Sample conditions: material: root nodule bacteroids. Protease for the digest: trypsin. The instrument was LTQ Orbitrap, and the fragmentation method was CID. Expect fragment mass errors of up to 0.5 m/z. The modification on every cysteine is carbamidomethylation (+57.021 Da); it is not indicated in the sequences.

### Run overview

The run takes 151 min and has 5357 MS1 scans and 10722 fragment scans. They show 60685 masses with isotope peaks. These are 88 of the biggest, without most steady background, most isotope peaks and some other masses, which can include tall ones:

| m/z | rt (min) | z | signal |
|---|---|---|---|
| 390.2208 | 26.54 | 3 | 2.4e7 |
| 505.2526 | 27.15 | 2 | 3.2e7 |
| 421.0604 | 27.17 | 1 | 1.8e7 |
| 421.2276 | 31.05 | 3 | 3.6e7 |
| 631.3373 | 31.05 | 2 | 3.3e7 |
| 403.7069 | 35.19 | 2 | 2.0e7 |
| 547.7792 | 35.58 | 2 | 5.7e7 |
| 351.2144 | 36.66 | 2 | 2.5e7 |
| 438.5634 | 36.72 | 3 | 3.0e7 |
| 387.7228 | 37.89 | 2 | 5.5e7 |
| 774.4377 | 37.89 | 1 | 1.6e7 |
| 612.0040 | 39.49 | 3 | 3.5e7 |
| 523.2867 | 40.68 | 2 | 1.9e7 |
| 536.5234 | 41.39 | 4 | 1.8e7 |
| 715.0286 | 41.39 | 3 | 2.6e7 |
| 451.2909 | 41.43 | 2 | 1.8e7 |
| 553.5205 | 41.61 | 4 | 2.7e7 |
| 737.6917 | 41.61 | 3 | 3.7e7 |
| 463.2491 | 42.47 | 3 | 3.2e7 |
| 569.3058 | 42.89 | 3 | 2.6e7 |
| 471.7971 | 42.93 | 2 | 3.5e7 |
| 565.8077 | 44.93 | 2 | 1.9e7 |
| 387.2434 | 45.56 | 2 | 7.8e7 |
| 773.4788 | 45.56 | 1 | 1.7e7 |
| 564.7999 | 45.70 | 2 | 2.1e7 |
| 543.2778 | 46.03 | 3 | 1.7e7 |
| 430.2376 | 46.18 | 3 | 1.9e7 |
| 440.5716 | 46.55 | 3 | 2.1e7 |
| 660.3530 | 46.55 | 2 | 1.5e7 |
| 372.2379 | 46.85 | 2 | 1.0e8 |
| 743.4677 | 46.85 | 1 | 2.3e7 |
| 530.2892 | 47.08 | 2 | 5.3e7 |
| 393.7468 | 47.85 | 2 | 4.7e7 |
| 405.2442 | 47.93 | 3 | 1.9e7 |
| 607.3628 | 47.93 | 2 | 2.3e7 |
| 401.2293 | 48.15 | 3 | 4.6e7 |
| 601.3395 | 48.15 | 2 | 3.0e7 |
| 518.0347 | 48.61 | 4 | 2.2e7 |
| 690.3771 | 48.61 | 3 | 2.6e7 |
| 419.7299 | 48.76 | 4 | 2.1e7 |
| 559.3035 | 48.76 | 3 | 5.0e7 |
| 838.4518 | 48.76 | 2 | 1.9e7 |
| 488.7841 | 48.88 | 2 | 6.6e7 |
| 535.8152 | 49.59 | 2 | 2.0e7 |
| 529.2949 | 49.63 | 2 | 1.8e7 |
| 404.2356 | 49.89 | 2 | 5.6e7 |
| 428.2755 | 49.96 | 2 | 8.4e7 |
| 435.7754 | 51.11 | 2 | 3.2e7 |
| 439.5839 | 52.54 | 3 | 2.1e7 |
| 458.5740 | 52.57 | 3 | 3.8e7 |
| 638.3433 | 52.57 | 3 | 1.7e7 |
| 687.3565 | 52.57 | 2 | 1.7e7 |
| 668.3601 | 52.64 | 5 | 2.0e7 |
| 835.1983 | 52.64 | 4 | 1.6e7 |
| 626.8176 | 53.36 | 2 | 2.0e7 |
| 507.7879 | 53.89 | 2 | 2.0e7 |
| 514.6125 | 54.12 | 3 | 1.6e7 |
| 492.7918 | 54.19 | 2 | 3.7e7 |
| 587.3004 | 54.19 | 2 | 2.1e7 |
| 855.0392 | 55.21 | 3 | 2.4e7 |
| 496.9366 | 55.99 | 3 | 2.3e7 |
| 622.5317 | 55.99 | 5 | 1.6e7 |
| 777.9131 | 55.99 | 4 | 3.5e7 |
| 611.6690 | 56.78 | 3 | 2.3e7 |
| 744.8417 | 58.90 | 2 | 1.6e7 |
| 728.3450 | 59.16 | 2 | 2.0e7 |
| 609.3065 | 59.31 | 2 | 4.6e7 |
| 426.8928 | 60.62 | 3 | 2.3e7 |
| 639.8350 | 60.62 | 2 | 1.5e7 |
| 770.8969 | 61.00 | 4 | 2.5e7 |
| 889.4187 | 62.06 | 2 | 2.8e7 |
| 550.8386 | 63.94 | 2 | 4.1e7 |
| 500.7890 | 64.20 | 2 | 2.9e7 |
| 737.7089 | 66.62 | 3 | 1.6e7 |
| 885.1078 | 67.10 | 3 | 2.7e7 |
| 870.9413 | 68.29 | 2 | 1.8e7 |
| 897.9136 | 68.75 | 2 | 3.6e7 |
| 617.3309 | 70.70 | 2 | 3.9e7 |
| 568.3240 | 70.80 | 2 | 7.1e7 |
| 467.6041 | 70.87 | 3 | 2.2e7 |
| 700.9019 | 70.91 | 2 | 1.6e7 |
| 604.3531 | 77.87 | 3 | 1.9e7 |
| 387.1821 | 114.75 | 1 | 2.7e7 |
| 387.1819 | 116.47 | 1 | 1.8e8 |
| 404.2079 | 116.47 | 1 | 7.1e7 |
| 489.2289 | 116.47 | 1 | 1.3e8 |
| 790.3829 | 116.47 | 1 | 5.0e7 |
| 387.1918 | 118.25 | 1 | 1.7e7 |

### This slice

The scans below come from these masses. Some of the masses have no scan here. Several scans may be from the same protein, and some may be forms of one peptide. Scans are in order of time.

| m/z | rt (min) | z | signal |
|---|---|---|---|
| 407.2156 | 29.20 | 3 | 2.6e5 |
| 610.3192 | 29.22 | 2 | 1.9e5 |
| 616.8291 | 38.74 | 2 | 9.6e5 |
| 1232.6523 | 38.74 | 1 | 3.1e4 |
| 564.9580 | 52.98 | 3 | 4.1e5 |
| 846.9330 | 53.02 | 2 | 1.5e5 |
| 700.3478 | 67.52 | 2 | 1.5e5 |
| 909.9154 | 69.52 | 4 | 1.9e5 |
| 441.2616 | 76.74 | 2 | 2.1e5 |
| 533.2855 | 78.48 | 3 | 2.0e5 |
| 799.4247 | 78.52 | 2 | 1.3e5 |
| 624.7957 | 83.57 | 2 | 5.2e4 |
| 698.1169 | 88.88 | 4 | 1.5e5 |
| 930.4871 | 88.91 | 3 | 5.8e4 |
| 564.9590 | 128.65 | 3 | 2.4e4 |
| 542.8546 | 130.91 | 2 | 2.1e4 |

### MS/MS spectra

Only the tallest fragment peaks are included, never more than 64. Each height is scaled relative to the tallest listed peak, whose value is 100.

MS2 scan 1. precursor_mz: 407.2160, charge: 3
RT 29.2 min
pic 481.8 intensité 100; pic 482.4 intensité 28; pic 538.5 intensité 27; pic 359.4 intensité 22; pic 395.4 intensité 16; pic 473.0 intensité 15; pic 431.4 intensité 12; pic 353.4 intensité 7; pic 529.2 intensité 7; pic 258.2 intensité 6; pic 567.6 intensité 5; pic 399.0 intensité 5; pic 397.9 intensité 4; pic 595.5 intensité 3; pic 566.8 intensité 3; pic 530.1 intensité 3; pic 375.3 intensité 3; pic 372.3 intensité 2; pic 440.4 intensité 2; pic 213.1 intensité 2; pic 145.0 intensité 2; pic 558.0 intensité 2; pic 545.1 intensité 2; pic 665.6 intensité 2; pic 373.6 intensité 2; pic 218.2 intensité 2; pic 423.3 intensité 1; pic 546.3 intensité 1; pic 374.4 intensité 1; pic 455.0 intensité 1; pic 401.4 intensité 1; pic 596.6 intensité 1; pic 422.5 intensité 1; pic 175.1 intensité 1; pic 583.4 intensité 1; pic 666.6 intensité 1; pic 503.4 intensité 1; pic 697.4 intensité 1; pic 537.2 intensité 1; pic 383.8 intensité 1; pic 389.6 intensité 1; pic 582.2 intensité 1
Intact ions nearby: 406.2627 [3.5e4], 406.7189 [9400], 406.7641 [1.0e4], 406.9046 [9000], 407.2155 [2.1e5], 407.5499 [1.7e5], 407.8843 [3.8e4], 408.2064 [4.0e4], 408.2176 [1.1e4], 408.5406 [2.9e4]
Best match: SGITDKDQTVR
Probability correct: 0.99
Protein: ABC transporter substrate-binding protein (A4U53_07135, A0A179BBZ2)
Matched peaks: {"y3": 375.3, "y7(2+)": 431.4, "y8(2+)": 481.8, "y9(2+)": 538.5, "y10(2+)": 566.8, "b2": 145.0, "b3": 258.2, "y8-H2O(2+)": 473.0, "b7(2+) or b4": 359.4}

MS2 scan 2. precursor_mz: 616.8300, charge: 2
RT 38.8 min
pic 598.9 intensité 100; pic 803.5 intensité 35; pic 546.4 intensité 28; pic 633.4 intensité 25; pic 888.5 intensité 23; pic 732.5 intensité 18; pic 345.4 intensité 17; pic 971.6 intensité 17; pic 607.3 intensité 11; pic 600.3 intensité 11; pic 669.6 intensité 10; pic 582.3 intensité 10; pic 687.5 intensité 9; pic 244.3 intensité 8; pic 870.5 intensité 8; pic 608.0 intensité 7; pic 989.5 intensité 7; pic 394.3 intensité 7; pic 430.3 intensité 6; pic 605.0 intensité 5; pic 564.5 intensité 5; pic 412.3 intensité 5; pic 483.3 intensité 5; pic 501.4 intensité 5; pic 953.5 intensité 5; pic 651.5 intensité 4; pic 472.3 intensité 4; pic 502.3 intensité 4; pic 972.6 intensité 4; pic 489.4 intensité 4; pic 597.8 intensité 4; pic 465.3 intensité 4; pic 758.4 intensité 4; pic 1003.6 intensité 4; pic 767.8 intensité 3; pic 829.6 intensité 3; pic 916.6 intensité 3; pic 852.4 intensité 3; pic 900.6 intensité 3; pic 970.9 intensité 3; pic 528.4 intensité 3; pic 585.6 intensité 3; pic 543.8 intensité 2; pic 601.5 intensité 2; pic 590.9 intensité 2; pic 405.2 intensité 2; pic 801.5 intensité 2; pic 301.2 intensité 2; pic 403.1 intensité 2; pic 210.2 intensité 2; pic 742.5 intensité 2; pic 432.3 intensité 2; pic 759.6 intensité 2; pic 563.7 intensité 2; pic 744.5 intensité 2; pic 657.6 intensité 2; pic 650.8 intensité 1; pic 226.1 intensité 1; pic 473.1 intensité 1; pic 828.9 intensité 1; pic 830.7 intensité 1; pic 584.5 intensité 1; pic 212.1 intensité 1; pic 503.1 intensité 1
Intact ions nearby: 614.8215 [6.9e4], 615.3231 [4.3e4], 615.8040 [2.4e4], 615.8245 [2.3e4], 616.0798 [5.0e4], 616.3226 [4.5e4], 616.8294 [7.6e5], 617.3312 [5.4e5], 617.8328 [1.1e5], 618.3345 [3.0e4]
Best match: GTASIAVSGGSTPK
Probability correct: 0.99
Protein: 6-phosphogluconolactonase (pgl, A0A2K9YXX6)
Matched peaks: {"y2": 244.3, "y3": 345.4, "y4": 432.3, "y5": 489.4, "y6": 546.4, "y7": 633.4, "y8": 732.5, "y9": 803.5, "y10": 916.6, "y11": 1003.6, "b5": 430.3, "b6": 501.4, "b7": 600.3, "b8": 687.5, "b9": 744.5, "b10": 801.5, "b11": 888.5, "b12": 989.5, "y5-NH3": 472.3, "y6-H2O": 528.4, "b5-H2O": 412.3, "b6-H2O": 483.3, "b7-H2O": 582.3, "b8-H2O": 669.6, "b11-H2O": 870.5, "b12-H2O": 971.6, "prec-H2O(2+)": 608.0, "y5-NH3+i": 473.1, "b12-H2O+i": 972.6}

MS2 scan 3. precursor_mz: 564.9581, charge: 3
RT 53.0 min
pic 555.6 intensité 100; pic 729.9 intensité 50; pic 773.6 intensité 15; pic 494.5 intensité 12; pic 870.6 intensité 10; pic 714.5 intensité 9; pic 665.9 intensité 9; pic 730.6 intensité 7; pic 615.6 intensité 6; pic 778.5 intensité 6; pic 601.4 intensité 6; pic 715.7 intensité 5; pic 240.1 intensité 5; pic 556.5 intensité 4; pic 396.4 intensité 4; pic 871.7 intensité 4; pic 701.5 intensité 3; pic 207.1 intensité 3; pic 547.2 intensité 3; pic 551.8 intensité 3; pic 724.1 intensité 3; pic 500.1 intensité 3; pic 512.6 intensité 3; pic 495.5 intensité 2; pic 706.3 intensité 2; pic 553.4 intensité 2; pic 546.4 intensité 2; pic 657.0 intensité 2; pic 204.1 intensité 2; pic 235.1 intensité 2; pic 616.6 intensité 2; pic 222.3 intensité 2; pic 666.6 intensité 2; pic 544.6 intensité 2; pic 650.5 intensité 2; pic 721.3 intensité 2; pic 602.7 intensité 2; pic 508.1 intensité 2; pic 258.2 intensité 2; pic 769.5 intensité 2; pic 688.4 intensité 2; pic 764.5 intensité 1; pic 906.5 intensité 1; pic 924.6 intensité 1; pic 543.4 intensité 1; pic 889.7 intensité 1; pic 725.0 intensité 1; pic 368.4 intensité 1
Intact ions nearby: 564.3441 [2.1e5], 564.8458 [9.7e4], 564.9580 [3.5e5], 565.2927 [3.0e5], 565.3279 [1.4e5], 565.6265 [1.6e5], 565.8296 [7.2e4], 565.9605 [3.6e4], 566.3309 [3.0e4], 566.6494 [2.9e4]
Best match: FSGAEVDGRGDILAASK
Probability correct: 0.99
Protein: Inositol-1-monophosphatase (GUK36_11170, A0A6P0DA96)
Matched peaks: {"y10(2+)": 494.5, "y11(2+)": 551.8, "y12(2+)": 601.4, "y13(2+)": 665.9, "y14(2+)": 701.5, "y15(2+)": 729.9, "y16(2+)": 773.6, "b7": 706.3, "b11(2+)": 546.4, "y13-H2O(2+)": 657.0, "a2": 207.1}

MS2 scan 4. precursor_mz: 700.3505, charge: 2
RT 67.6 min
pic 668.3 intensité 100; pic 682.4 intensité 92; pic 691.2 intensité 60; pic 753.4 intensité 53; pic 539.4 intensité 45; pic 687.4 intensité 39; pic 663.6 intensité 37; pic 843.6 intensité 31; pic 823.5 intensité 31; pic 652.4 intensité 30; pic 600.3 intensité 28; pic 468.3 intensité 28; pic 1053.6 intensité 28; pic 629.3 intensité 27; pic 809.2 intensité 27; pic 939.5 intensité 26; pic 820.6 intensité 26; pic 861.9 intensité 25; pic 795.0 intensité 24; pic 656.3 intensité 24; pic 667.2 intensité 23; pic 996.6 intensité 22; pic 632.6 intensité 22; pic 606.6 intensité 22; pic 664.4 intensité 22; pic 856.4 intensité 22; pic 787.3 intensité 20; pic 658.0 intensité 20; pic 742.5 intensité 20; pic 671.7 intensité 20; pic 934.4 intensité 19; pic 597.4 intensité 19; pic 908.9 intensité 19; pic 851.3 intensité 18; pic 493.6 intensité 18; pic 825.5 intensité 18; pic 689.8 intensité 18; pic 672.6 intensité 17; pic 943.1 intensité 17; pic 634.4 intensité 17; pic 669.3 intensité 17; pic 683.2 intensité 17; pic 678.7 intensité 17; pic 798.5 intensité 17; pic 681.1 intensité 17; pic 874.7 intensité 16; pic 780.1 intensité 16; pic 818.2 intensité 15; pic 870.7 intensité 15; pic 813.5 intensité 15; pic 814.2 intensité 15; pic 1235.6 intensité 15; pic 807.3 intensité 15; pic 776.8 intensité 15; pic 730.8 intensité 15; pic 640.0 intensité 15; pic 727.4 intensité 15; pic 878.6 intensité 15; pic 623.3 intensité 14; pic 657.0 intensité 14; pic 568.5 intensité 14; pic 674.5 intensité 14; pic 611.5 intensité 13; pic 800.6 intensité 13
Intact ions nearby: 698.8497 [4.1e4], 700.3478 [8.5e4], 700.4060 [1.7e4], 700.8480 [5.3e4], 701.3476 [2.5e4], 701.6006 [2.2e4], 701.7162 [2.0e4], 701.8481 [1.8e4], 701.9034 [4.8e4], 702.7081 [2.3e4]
Best match: STGTGGWTIASFSK
Probability correct: 0.99
Protein: ABC transporter substrate-binding protein (A4U53_07135, A0A179BBZ2)
Matched peaks: {"y4": 468.3, "y5": 539.4, "y6": 652.4, "y7": 753.4, "y8": 939.5, "y9": 996.6, "y10": 1053.6, "y13(2+)": 657.0, "y6-H2O": 634.4, "b7-H2O": 629.3, "b9-H2O": 843.6, "b13-H2O": 1235.6, "prec-H2O(2+)": 691.2}

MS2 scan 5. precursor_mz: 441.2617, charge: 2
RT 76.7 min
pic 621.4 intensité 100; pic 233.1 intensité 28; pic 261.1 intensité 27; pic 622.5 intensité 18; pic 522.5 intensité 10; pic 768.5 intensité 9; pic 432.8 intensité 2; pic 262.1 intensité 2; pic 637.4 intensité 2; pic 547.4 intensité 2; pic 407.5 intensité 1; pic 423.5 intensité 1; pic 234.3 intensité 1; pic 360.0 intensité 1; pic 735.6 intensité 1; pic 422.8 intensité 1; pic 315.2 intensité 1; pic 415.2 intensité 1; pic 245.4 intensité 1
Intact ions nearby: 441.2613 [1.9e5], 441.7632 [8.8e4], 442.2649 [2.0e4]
Best match: LFVDFIK
Probability correct: 0.99
Protein: ABC transporter substrate-binding protein (A4U53_07135, A0A179BBZ2)
Matched peaks: {"y4": 522.5, "y5": 621.4, "y6": 768.5, "b2": 261.1, "a2": 233.1}

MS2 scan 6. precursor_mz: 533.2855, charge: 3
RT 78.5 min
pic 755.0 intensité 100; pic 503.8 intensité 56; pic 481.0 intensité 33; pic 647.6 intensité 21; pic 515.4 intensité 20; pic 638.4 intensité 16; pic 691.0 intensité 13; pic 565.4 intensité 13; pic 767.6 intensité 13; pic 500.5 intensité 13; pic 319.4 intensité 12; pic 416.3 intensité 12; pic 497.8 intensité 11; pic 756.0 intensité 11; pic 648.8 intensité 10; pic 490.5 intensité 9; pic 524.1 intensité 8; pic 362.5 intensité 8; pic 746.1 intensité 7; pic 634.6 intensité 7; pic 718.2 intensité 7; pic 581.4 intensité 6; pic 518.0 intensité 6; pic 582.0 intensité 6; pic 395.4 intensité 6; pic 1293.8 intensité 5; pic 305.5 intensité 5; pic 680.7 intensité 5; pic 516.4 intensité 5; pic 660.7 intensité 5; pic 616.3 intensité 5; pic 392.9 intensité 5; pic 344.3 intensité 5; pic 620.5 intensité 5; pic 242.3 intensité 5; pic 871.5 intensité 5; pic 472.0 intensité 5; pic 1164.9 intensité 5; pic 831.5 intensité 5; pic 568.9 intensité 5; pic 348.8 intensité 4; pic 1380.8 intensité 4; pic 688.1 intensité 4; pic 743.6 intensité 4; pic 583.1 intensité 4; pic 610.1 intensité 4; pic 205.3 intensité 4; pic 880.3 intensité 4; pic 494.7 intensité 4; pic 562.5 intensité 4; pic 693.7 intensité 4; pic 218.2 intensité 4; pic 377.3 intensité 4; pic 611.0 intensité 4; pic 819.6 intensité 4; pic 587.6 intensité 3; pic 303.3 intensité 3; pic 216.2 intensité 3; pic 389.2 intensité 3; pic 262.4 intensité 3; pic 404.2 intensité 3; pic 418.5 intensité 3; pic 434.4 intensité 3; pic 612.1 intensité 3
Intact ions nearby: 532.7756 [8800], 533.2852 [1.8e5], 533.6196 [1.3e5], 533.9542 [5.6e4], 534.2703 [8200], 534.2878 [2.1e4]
Best match: ALHPWLLEGFESKA
Probability correct: 0.99
Protein: Inositol-1-monophosphatase (GUK36_11170, A0A6P0DA96)
Matched peaks: {"y2": 218.2, "y4": 434.4, "y5": 581.4, "y6": 638.4, "y7": 767.6, "b5(2+)": 303.3, "b7": 831.5, "b8(2+)": 481.0, "b11": 1293.8, "b11(2+)": 647.6, "b12": 1380.8, "b12(2+)": 691.0, "b13(2+)": 755.0, "b13(3+)": 503.8, "y6-H2O": 620.5, "b9-H2O(2+)": 500.5, "b7(2+) or y4-H2O": 416.3}

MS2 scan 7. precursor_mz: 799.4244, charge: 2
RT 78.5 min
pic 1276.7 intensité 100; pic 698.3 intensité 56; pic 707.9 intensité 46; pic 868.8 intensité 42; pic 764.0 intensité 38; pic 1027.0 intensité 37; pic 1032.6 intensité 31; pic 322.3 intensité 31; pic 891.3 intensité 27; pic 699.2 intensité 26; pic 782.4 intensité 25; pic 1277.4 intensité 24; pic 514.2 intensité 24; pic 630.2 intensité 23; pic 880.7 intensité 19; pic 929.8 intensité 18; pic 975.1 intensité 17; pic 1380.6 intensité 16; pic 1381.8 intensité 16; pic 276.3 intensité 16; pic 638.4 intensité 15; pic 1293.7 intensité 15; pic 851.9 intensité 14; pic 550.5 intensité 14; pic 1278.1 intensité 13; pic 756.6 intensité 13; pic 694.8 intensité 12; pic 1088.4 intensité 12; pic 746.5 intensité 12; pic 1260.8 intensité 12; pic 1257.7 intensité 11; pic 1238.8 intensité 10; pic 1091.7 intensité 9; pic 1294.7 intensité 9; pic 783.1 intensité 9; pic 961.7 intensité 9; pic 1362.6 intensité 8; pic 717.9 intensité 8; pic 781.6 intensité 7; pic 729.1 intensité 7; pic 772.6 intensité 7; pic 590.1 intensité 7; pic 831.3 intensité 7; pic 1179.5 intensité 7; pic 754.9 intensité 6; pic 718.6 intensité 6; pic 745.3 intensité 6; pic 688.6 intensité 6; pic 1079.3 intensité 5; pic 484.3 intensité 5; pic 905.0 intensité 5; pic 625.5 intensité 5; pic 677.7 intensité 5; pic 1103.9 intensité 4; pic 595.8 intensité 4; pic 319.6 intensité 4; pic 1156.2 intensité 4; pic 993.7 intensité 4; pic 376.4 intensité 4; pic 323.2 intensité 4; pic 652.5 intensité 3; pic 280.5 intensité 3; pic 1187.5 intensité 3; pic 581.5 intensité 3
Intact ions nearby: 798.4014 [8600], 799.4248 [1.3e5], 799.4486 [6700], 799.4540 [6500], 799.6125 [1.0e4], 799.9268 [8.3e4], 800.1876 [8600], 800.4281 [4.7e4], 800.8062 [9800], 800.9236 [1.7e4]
Same neutral mass as scan 6, in a different charge state and at about the same time. Shared peaks include scan 6's b11, b12, y5 and y6.
Best match: ALHPWLLEGFESKA
Probability correct: 0.99
Protein: Inositol-1-monophosphatase (GUK36_11170, A0A6P0DA96)
Matched peaks: {"y5": 581.5, "y6": 638.4, "y8": 880.7, "y9": 993.7, "y10": 1179.5, "y11": 1276.7, "y13(2+)": 764.0, "b3": 322.3, "b6": 718.6, "b11": 1293.7, "b12": 1380.6, "b11+i": 1294.7}

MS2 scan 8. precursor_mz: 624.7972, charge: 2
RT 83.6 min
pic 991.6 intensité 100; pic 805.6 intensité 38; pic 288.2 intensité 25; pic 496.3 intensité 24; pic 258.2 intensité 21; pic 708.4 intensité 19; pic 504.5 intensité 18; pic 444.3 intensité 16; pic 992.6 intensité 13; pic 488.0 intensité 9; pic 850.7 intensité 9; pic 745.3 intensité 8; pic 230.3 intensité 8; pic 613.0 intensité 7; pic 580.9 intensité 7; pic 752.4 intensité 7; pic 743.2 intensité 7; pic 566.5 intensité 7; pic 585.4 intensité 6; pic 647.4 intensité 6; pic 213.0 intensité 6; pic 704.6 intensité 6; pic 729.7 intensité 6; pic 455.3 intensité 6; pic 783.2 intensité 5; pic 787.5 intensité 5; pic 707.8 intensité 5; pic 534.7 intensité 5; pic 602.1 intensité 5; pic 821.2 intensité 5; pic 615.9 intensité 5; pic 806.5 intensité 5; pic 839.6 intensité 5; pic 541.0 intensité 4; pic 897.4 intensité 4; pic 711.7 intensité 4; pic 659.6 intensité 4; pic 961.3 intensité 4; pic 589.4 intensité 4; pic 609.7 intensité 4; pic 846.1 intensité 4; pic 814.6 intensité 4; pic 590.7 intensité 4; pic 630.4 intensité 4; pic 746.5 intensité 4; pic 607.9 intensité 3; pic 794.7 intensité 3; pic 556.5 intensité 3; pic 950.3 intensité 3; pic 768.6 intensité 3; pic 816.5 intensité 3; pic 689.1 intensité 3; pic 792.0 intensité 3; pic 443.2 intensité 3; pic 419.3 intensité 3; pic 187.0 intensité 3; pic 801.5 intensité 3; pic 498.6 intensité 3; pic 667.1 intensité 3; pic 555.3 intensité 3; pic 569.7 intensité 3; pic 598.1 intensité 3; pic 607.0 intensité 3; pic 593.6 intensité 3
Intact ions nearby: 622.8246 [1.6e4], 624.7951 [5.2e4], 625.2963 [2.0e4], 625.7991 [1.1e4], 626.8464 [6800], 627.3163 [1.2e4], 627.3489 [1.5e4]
Best match: AWWWDTDLR
Probability correct: 0.99
Protein: ABC transporter substrate-binding protein (A4U53_07135, A0A179BBZ2)
Matched peaks: {"y2": 288.2, "y4": 504.5, "y6": 805.6, "y7": 991.6, "y7(2+)": 496.3, "b2": 258.2, "b3": 444.3, "b4": 630.4, "b5": 745.3, "y6-H2O": 787.5, "a2": 230.3, "b5+i": 746.5, "y6+i": 806.5, "y7+i": 992.6}

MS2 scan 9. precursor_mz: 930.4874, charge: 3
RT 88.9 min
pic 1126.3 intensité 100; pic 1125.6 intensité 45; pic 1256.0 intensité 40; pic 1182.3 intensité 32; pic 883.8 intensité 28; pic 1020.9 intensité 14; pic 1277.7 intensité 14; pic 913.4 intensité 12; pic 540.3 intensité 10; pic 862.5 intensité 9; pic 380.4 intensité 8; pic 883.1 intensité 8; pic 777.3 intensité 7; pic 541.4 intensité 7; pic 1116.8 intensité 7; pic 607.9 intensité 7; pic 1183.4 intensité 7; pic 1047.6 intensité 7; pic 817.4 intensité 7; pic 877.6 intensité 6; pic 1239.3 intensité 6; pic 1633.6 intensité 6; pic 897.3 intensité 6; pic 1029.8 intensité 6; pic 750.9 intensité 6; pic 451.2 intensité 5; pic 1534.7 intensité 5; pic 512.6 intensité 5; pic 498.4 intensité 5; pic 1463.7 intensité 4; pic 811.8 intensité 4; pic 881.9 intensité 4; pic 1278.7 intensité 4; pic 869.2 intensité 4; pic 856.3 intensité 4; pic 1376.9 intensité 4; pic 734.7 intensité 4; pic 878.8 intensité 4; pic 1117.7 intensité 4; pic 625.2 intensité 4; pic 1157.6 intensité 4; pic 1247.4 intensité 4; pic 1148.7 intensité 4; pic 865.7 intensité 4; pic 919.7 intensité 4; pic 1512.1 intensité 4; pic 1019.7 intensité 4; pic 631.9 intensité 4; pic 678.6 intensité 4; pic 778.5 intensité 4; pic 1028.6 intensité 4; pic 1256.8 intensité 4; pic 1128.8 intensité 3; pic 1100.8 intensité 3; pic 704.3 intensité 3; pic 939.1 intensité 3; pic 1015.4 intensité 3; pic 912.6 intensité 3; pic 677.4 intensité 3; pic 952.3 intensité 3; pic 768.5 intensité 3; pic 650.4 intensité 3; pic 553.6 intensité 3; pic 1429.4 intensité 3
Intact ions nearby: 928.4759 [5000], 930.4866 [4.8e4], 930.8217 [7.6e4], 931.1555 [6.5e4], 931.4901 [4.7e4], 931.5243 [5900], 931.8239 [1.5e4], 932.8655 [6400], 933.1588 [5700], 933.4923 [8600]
Best match: AAHFLPLYQDVASVEEAASLATEKTK
Probability correct: 0.99
Protein: 6-phosphogluconolactonase (pgl, A0A2K9YXX6)
Matched peaks: {"y6": 677.4, "y10": 1019.7, "y11": 1148.7, "y12": 1277.7, "y13": 1376.9, "y15": 1534.7, "y18(2+)": 939.1, "y19(2+)": 1020.9, "y21(2+)": 1125.6, "y22(2+)": 1182.3, "y23(2+)": 1256.0, "b5": 540.3, "b8": 913.4, "y12+i": 1278.7}

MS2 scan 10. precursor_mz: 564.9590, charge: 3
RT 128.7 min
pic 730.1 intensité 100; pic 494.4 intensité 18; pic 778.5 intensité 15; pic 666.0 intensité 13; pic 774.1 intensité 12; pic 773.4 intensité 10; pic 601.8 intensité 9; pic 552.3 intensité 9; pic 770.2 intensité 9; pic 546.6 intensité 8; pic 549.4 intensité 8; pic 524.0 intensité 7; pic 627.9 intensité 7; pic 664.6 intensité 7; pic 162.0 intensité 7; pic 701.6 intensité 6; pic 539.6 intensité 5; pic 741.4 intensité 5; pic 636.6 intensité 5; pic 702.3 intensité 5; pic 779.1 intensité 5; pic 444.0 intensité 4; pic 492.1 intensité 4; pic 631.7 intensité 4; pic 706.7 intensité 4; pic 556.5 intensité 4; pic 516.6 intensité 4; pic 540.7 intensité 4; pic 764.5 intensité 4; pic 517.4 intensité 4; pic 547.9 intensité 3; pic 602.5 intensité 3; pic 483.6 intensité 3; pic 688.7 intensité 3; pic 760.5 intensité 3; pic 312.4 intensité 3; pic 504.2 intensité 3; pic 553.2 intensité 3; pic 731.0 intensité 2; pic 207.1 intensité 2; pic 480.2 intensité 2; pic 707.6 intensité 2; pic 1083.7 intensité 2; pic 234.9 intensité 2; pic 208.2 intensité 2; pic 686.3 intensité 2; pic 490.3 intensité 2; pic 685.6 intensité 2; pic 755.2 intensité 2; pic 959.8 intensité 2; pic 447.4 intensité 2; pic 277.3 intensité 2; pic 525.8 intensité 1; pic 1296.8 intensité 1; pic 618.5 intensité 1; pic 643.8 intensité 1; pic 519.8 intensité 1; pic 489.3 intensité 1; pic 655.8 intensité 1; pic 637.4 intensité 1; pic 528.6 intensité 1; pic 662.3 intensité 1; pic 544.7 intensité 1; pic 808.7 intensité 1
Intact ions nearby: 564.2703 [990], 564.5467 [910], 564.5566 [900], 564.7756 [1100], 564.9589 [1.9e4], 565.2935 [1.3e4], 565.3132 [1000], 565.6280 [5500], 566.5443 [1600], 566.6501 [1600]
Same precursor as scan 3, but 76 min later. Shared peaks include scan 3's b11(2+), y10(2+), y11(2+), y12(2+), y13(2+), y14(2+), y15(2+) and y16(2+).
Best match: FSGAEVDGRGDILAASK
Probability correct: 0.99
Protein: Inositol-1-monophosphatase (GUK36_11170, A0A6P0DA96)
Matched peaks: {"y10(2+)": 494.4, "y11(2+)": 552.3, "y12(2+)": 601.8, "y13(2+)": 666.0, "y14(2+)": 701.6, "y15(2+)": 730.1, "y16(2+)": 773.4, "b5": 492.1, "b11(2+)": 546.6, "b16(2+)": 774.1, "a2": 207.1}

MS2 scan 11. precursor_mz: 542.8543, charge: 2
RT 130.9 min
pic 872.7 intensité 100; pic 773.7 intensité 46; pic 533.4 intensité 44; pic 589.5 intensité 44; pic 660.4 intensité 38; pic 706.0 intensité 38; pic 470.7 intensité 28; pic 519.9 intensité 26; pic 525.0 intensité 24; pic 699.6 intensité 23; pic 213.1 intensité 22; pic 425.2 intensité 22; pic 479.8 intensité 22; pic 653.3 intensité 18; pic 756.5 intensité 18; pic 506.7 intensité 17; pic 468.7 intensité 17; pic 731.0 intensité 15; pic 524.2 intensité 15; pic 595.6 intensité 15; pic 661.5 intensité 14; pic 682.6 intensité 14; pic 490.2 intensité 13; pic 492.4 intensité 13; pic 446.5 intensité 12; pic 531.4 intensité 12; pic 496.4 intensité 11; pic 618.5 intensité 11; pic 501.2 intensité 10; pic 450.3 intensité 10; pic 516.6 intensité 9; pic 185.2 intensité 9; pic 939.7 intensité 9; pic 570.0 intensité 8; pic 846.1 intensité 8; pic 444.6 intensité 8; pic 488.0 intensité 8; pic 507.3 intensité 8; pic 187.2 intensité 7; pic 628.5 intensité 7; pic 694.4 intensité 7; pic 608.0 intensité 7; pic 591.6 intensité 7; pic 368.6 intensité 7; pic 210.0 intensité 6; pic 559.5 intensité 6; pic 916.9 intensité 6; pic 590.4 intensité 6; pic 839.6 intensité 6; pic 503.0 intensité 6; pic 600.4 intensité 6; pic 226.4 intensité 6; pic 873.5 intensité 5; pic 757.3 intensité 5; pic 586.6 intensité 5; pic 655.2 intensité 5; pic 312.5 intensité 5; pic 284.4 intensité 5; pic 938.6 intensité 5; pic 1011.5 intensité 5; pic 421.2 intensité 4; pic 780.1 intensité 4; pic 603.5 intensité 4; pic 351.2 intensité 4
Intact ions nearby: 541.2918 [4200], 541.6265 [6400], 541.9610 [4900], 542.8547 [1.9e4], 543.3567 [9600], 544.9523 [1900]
Best match: LVVLAETVLK
Probability correct: 0.98
Protein: Inositol-1-monophosphatase (GUK36_11170, A0A6P0DA96)
Matched peaks: {"y5": 589.5, "y6": 660.4, "y7": 773.7, "y8": 872.7, "b2": 213.1, "b4": 425.2, "b5": 496.4, "b9": 938.6, "y7-NH3": 756.5, "a2": 185.2, "a3": 284.4, "prec-H2O(2+)": 533.4, "y5+i": 590.4, "y6+i": 661.5, "y7-NH3+i": 757.3}

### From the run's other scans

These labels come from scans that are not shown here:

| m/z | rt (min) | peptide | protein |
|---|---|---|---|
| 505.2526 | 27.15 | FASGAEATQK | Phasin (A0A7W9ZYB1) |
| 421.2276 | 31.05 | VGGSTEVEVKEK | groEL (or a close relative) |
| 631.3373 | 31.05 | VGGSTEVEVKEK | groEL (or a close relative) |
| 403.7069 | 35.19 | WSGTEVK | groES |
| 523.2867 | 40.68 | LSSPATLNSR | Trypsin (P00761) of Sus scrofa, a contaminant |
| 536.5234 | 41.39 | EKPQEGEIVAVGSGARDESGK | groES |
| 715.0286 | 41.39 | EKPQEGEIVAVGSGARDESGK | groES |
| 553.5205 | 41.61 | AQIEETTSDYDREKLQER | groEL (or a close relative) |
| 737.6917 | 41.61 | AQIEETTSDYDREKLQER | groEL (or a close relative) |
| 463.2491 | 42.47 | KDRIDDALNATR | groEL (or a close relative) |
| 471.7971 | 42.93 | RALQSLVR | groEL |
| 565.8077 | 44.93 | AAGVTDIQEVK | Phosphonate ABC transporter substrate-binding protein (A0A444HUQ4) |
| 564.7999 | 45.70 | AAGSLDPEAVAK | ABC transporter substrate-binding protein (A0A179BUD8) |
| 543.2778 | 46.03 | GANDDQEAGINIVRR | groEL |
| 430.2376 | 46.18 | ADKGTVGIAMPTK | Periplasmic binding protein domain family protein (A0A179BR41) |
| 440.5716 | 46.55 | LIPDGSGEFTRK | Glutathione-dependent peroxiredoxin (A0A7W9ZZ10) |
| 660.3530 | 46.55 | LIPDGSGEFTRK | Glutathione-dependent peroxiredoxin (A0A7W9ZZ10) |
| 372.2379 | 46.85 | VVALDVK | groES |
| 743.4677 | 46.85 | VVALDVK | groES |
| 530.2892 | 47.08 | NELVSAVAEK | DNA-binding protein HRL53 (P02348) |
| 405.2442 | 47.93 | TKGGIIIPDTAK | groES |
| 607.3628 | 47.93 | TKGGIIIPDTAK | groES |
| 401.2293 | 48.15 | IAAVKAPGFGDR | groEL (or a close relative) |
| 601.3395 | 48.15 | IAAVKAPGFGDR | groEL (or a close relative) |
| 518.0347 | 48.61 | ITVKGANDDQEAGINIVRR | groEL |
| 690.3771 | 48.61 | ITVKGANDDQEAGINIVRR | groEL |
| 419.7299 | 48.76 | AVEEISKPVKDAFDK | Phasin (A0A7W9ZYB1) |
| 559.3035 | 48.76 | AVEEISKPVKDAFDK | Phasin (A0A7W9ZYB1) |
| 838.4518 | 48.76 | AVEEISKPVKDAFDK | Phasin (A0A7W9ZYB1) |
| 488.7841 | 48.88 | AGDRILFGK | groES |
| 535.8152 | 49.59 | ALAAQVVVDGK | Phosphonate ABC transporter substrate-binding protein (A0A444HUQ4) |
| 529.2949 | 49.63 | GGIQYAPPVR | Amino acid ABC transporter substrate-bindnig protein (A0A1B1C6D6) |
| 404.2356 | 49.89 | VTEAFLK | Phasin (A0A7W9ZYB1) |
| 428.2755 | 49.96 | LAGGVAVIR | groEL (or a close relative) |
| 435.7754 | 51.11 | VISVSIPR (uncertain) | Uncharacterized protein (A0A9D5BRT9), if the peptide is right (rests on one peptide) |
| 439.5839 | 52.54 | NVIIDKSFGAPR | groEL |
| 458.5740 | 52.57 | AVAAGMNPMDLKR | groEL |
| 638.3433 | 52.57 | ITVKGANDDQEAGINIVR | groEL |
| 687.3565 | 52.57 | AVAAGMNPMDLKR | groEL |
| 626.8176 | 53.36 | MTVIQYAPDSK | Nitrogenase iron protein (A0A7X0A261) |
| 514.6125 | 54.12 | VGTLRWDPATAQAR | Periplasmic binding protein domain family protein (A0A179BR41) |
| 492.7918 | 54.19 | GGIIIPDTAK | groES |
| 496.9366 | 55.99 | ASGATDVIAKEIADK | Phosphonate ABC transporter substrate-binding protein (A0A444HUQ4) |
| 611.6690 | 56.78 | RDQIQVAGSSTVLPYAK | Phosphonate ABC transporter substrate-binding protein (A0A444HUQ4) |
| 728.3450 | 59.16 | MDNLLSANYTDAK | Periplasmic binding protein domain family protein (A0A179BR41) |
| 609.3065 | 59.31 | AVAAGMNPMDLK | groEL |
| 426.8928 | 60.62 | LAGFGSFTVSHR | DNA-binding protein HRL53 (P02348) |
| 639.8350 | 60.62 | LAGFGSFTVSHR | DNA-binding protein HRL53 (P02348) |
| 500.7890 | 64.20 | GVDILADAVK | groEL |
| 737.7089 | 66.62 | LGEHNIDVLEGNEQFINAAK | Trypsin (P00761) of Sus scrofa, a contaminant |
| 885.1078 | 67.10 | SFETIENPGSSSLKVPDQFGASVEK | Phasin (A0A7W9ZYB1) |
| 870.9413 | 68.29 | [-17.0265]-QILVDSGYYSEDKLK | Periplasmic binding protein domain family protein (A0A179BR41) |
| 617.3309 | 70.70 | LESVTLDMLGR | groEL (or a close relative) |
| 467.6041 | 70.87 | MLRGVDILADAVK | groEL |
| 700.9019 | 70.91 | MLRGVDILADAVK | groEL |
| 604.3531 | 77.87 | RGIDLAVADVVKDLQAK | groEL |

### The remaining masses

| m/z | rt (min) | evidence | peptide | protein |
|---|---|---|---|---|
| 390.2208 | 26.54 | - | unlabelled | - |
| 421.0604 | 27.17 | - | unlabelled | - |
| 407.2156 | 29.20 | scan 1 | SGITDKDQTVR | ABC transporter substrate-binding protein (A0A179BBZ2) |
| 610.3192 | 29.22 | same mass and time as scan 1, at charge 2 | SGITDKDQTVR | ABC transporter substrate-binding protein (A0A179BBZ2) |
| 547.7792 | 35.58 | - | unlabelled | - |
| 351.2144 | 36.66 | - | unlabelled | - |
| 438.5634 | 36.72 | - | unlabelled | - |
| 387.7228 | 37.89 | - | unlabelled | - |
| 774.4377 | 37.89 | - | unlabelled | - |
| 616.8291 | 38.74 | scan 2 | GTASIAVSGGSTPK | pgl |
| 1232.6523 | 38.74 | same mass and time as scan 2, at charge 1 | GTASIAVSGGSTPK | pgl |
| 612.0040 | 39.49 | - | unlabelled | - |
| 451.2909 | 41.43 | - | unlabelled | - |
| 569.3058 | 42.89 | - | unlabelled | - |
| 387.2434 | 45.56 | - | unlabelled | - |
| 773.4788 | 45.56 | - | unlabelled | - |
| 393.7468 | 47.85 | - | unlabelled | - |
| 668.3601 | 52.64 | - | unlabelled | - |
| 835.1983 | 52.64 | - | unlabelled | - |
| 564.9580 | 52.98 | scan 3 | FSGAEVDGRGDILAASK | Inositol-1-monophosphatase (A0A6P0DA96) |
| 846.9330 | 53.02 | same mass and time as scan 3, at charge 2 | FSGAEVDGRGDILAASK | Inositol-1-monophosphatase (A0A6P0DA96) |
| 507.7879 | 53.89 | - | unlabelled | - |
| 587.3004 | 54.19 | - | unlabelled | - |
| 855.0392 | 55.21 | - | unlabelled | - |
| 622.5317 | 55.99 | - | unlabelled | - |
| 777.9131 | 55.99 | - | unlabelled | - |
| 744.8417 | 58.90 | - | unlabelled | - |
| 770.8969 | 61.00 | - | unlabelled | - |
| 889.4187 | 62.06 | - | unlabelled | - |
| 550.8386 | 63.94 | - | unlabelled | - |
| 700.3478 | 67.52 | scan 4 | STGTGGWTIASFSK | ABC transporter substrate-binding protein (A0A179BBZ2) |
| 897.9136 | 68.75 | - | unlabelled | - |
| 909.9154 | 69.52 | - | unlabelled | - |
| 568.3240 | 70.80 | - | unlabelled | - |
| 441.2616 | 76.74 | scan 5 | LFVDFIK | ABC transporter substrate-binding protein (A0A179BBZ2) |
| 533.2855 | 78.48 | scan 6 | ALHPWLLEGFESKA | Inositol-1-monophosphatase (A0A6P0DA96) |
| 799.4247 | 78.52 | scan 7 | ALHPWLLEGFESKA | Inositol-1-monophosphatase (A0A6P0DA96) |
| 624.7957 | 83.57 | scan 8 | AWWWDTDLR | ABC transporter substrate-binding protein (A0A179BBZ2) |
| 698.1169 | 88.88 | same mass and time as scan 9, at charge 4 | AAHFLPLYQDVASVEEAASLATEKTK | pgl |
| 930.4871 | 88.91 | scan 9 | AAHFLPLYQDVASVEEAASLATEKTK | pgl |
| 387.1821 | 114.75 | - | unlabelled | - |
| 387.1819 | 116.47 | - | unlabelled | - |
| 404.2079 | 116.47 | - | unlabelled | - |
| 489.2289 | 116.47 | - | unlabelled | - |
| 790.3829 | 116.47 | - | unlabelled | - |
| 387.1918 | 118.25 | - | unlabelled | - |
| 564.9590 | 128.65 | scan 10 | FSGAEVDGRGDILAASK | Inositol-1-monophosphatase (A0A6P0DA96) |
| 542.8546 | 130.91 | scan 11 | LVVLAETVLK | Inositol-1-monophosphatase (A0A6P0DA96) |

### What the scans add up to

- Scans 1, 4, 5 and 8: 4 peptides of ABC transporter substrate-binding protein (A4U53_07135, A0A179BBZ2). These scans cover residues 64-70, 143-162 and 316-329 of its 432 residues.
- Scans 2 and 9: 2 peptides of 6-phosphogluconolactonase (pgl, A0A2K9YXX6). These scans cover residues 34-47 and 96-121 of its 232 residues.
- Scans 3, 6, 7, 10 and 11: 3 peptides of Inositol-1-monophosphatase (GUK36_11170, A0A6P0DA96). These scans cover residues 18-27 and 247-277 of its 277 residues.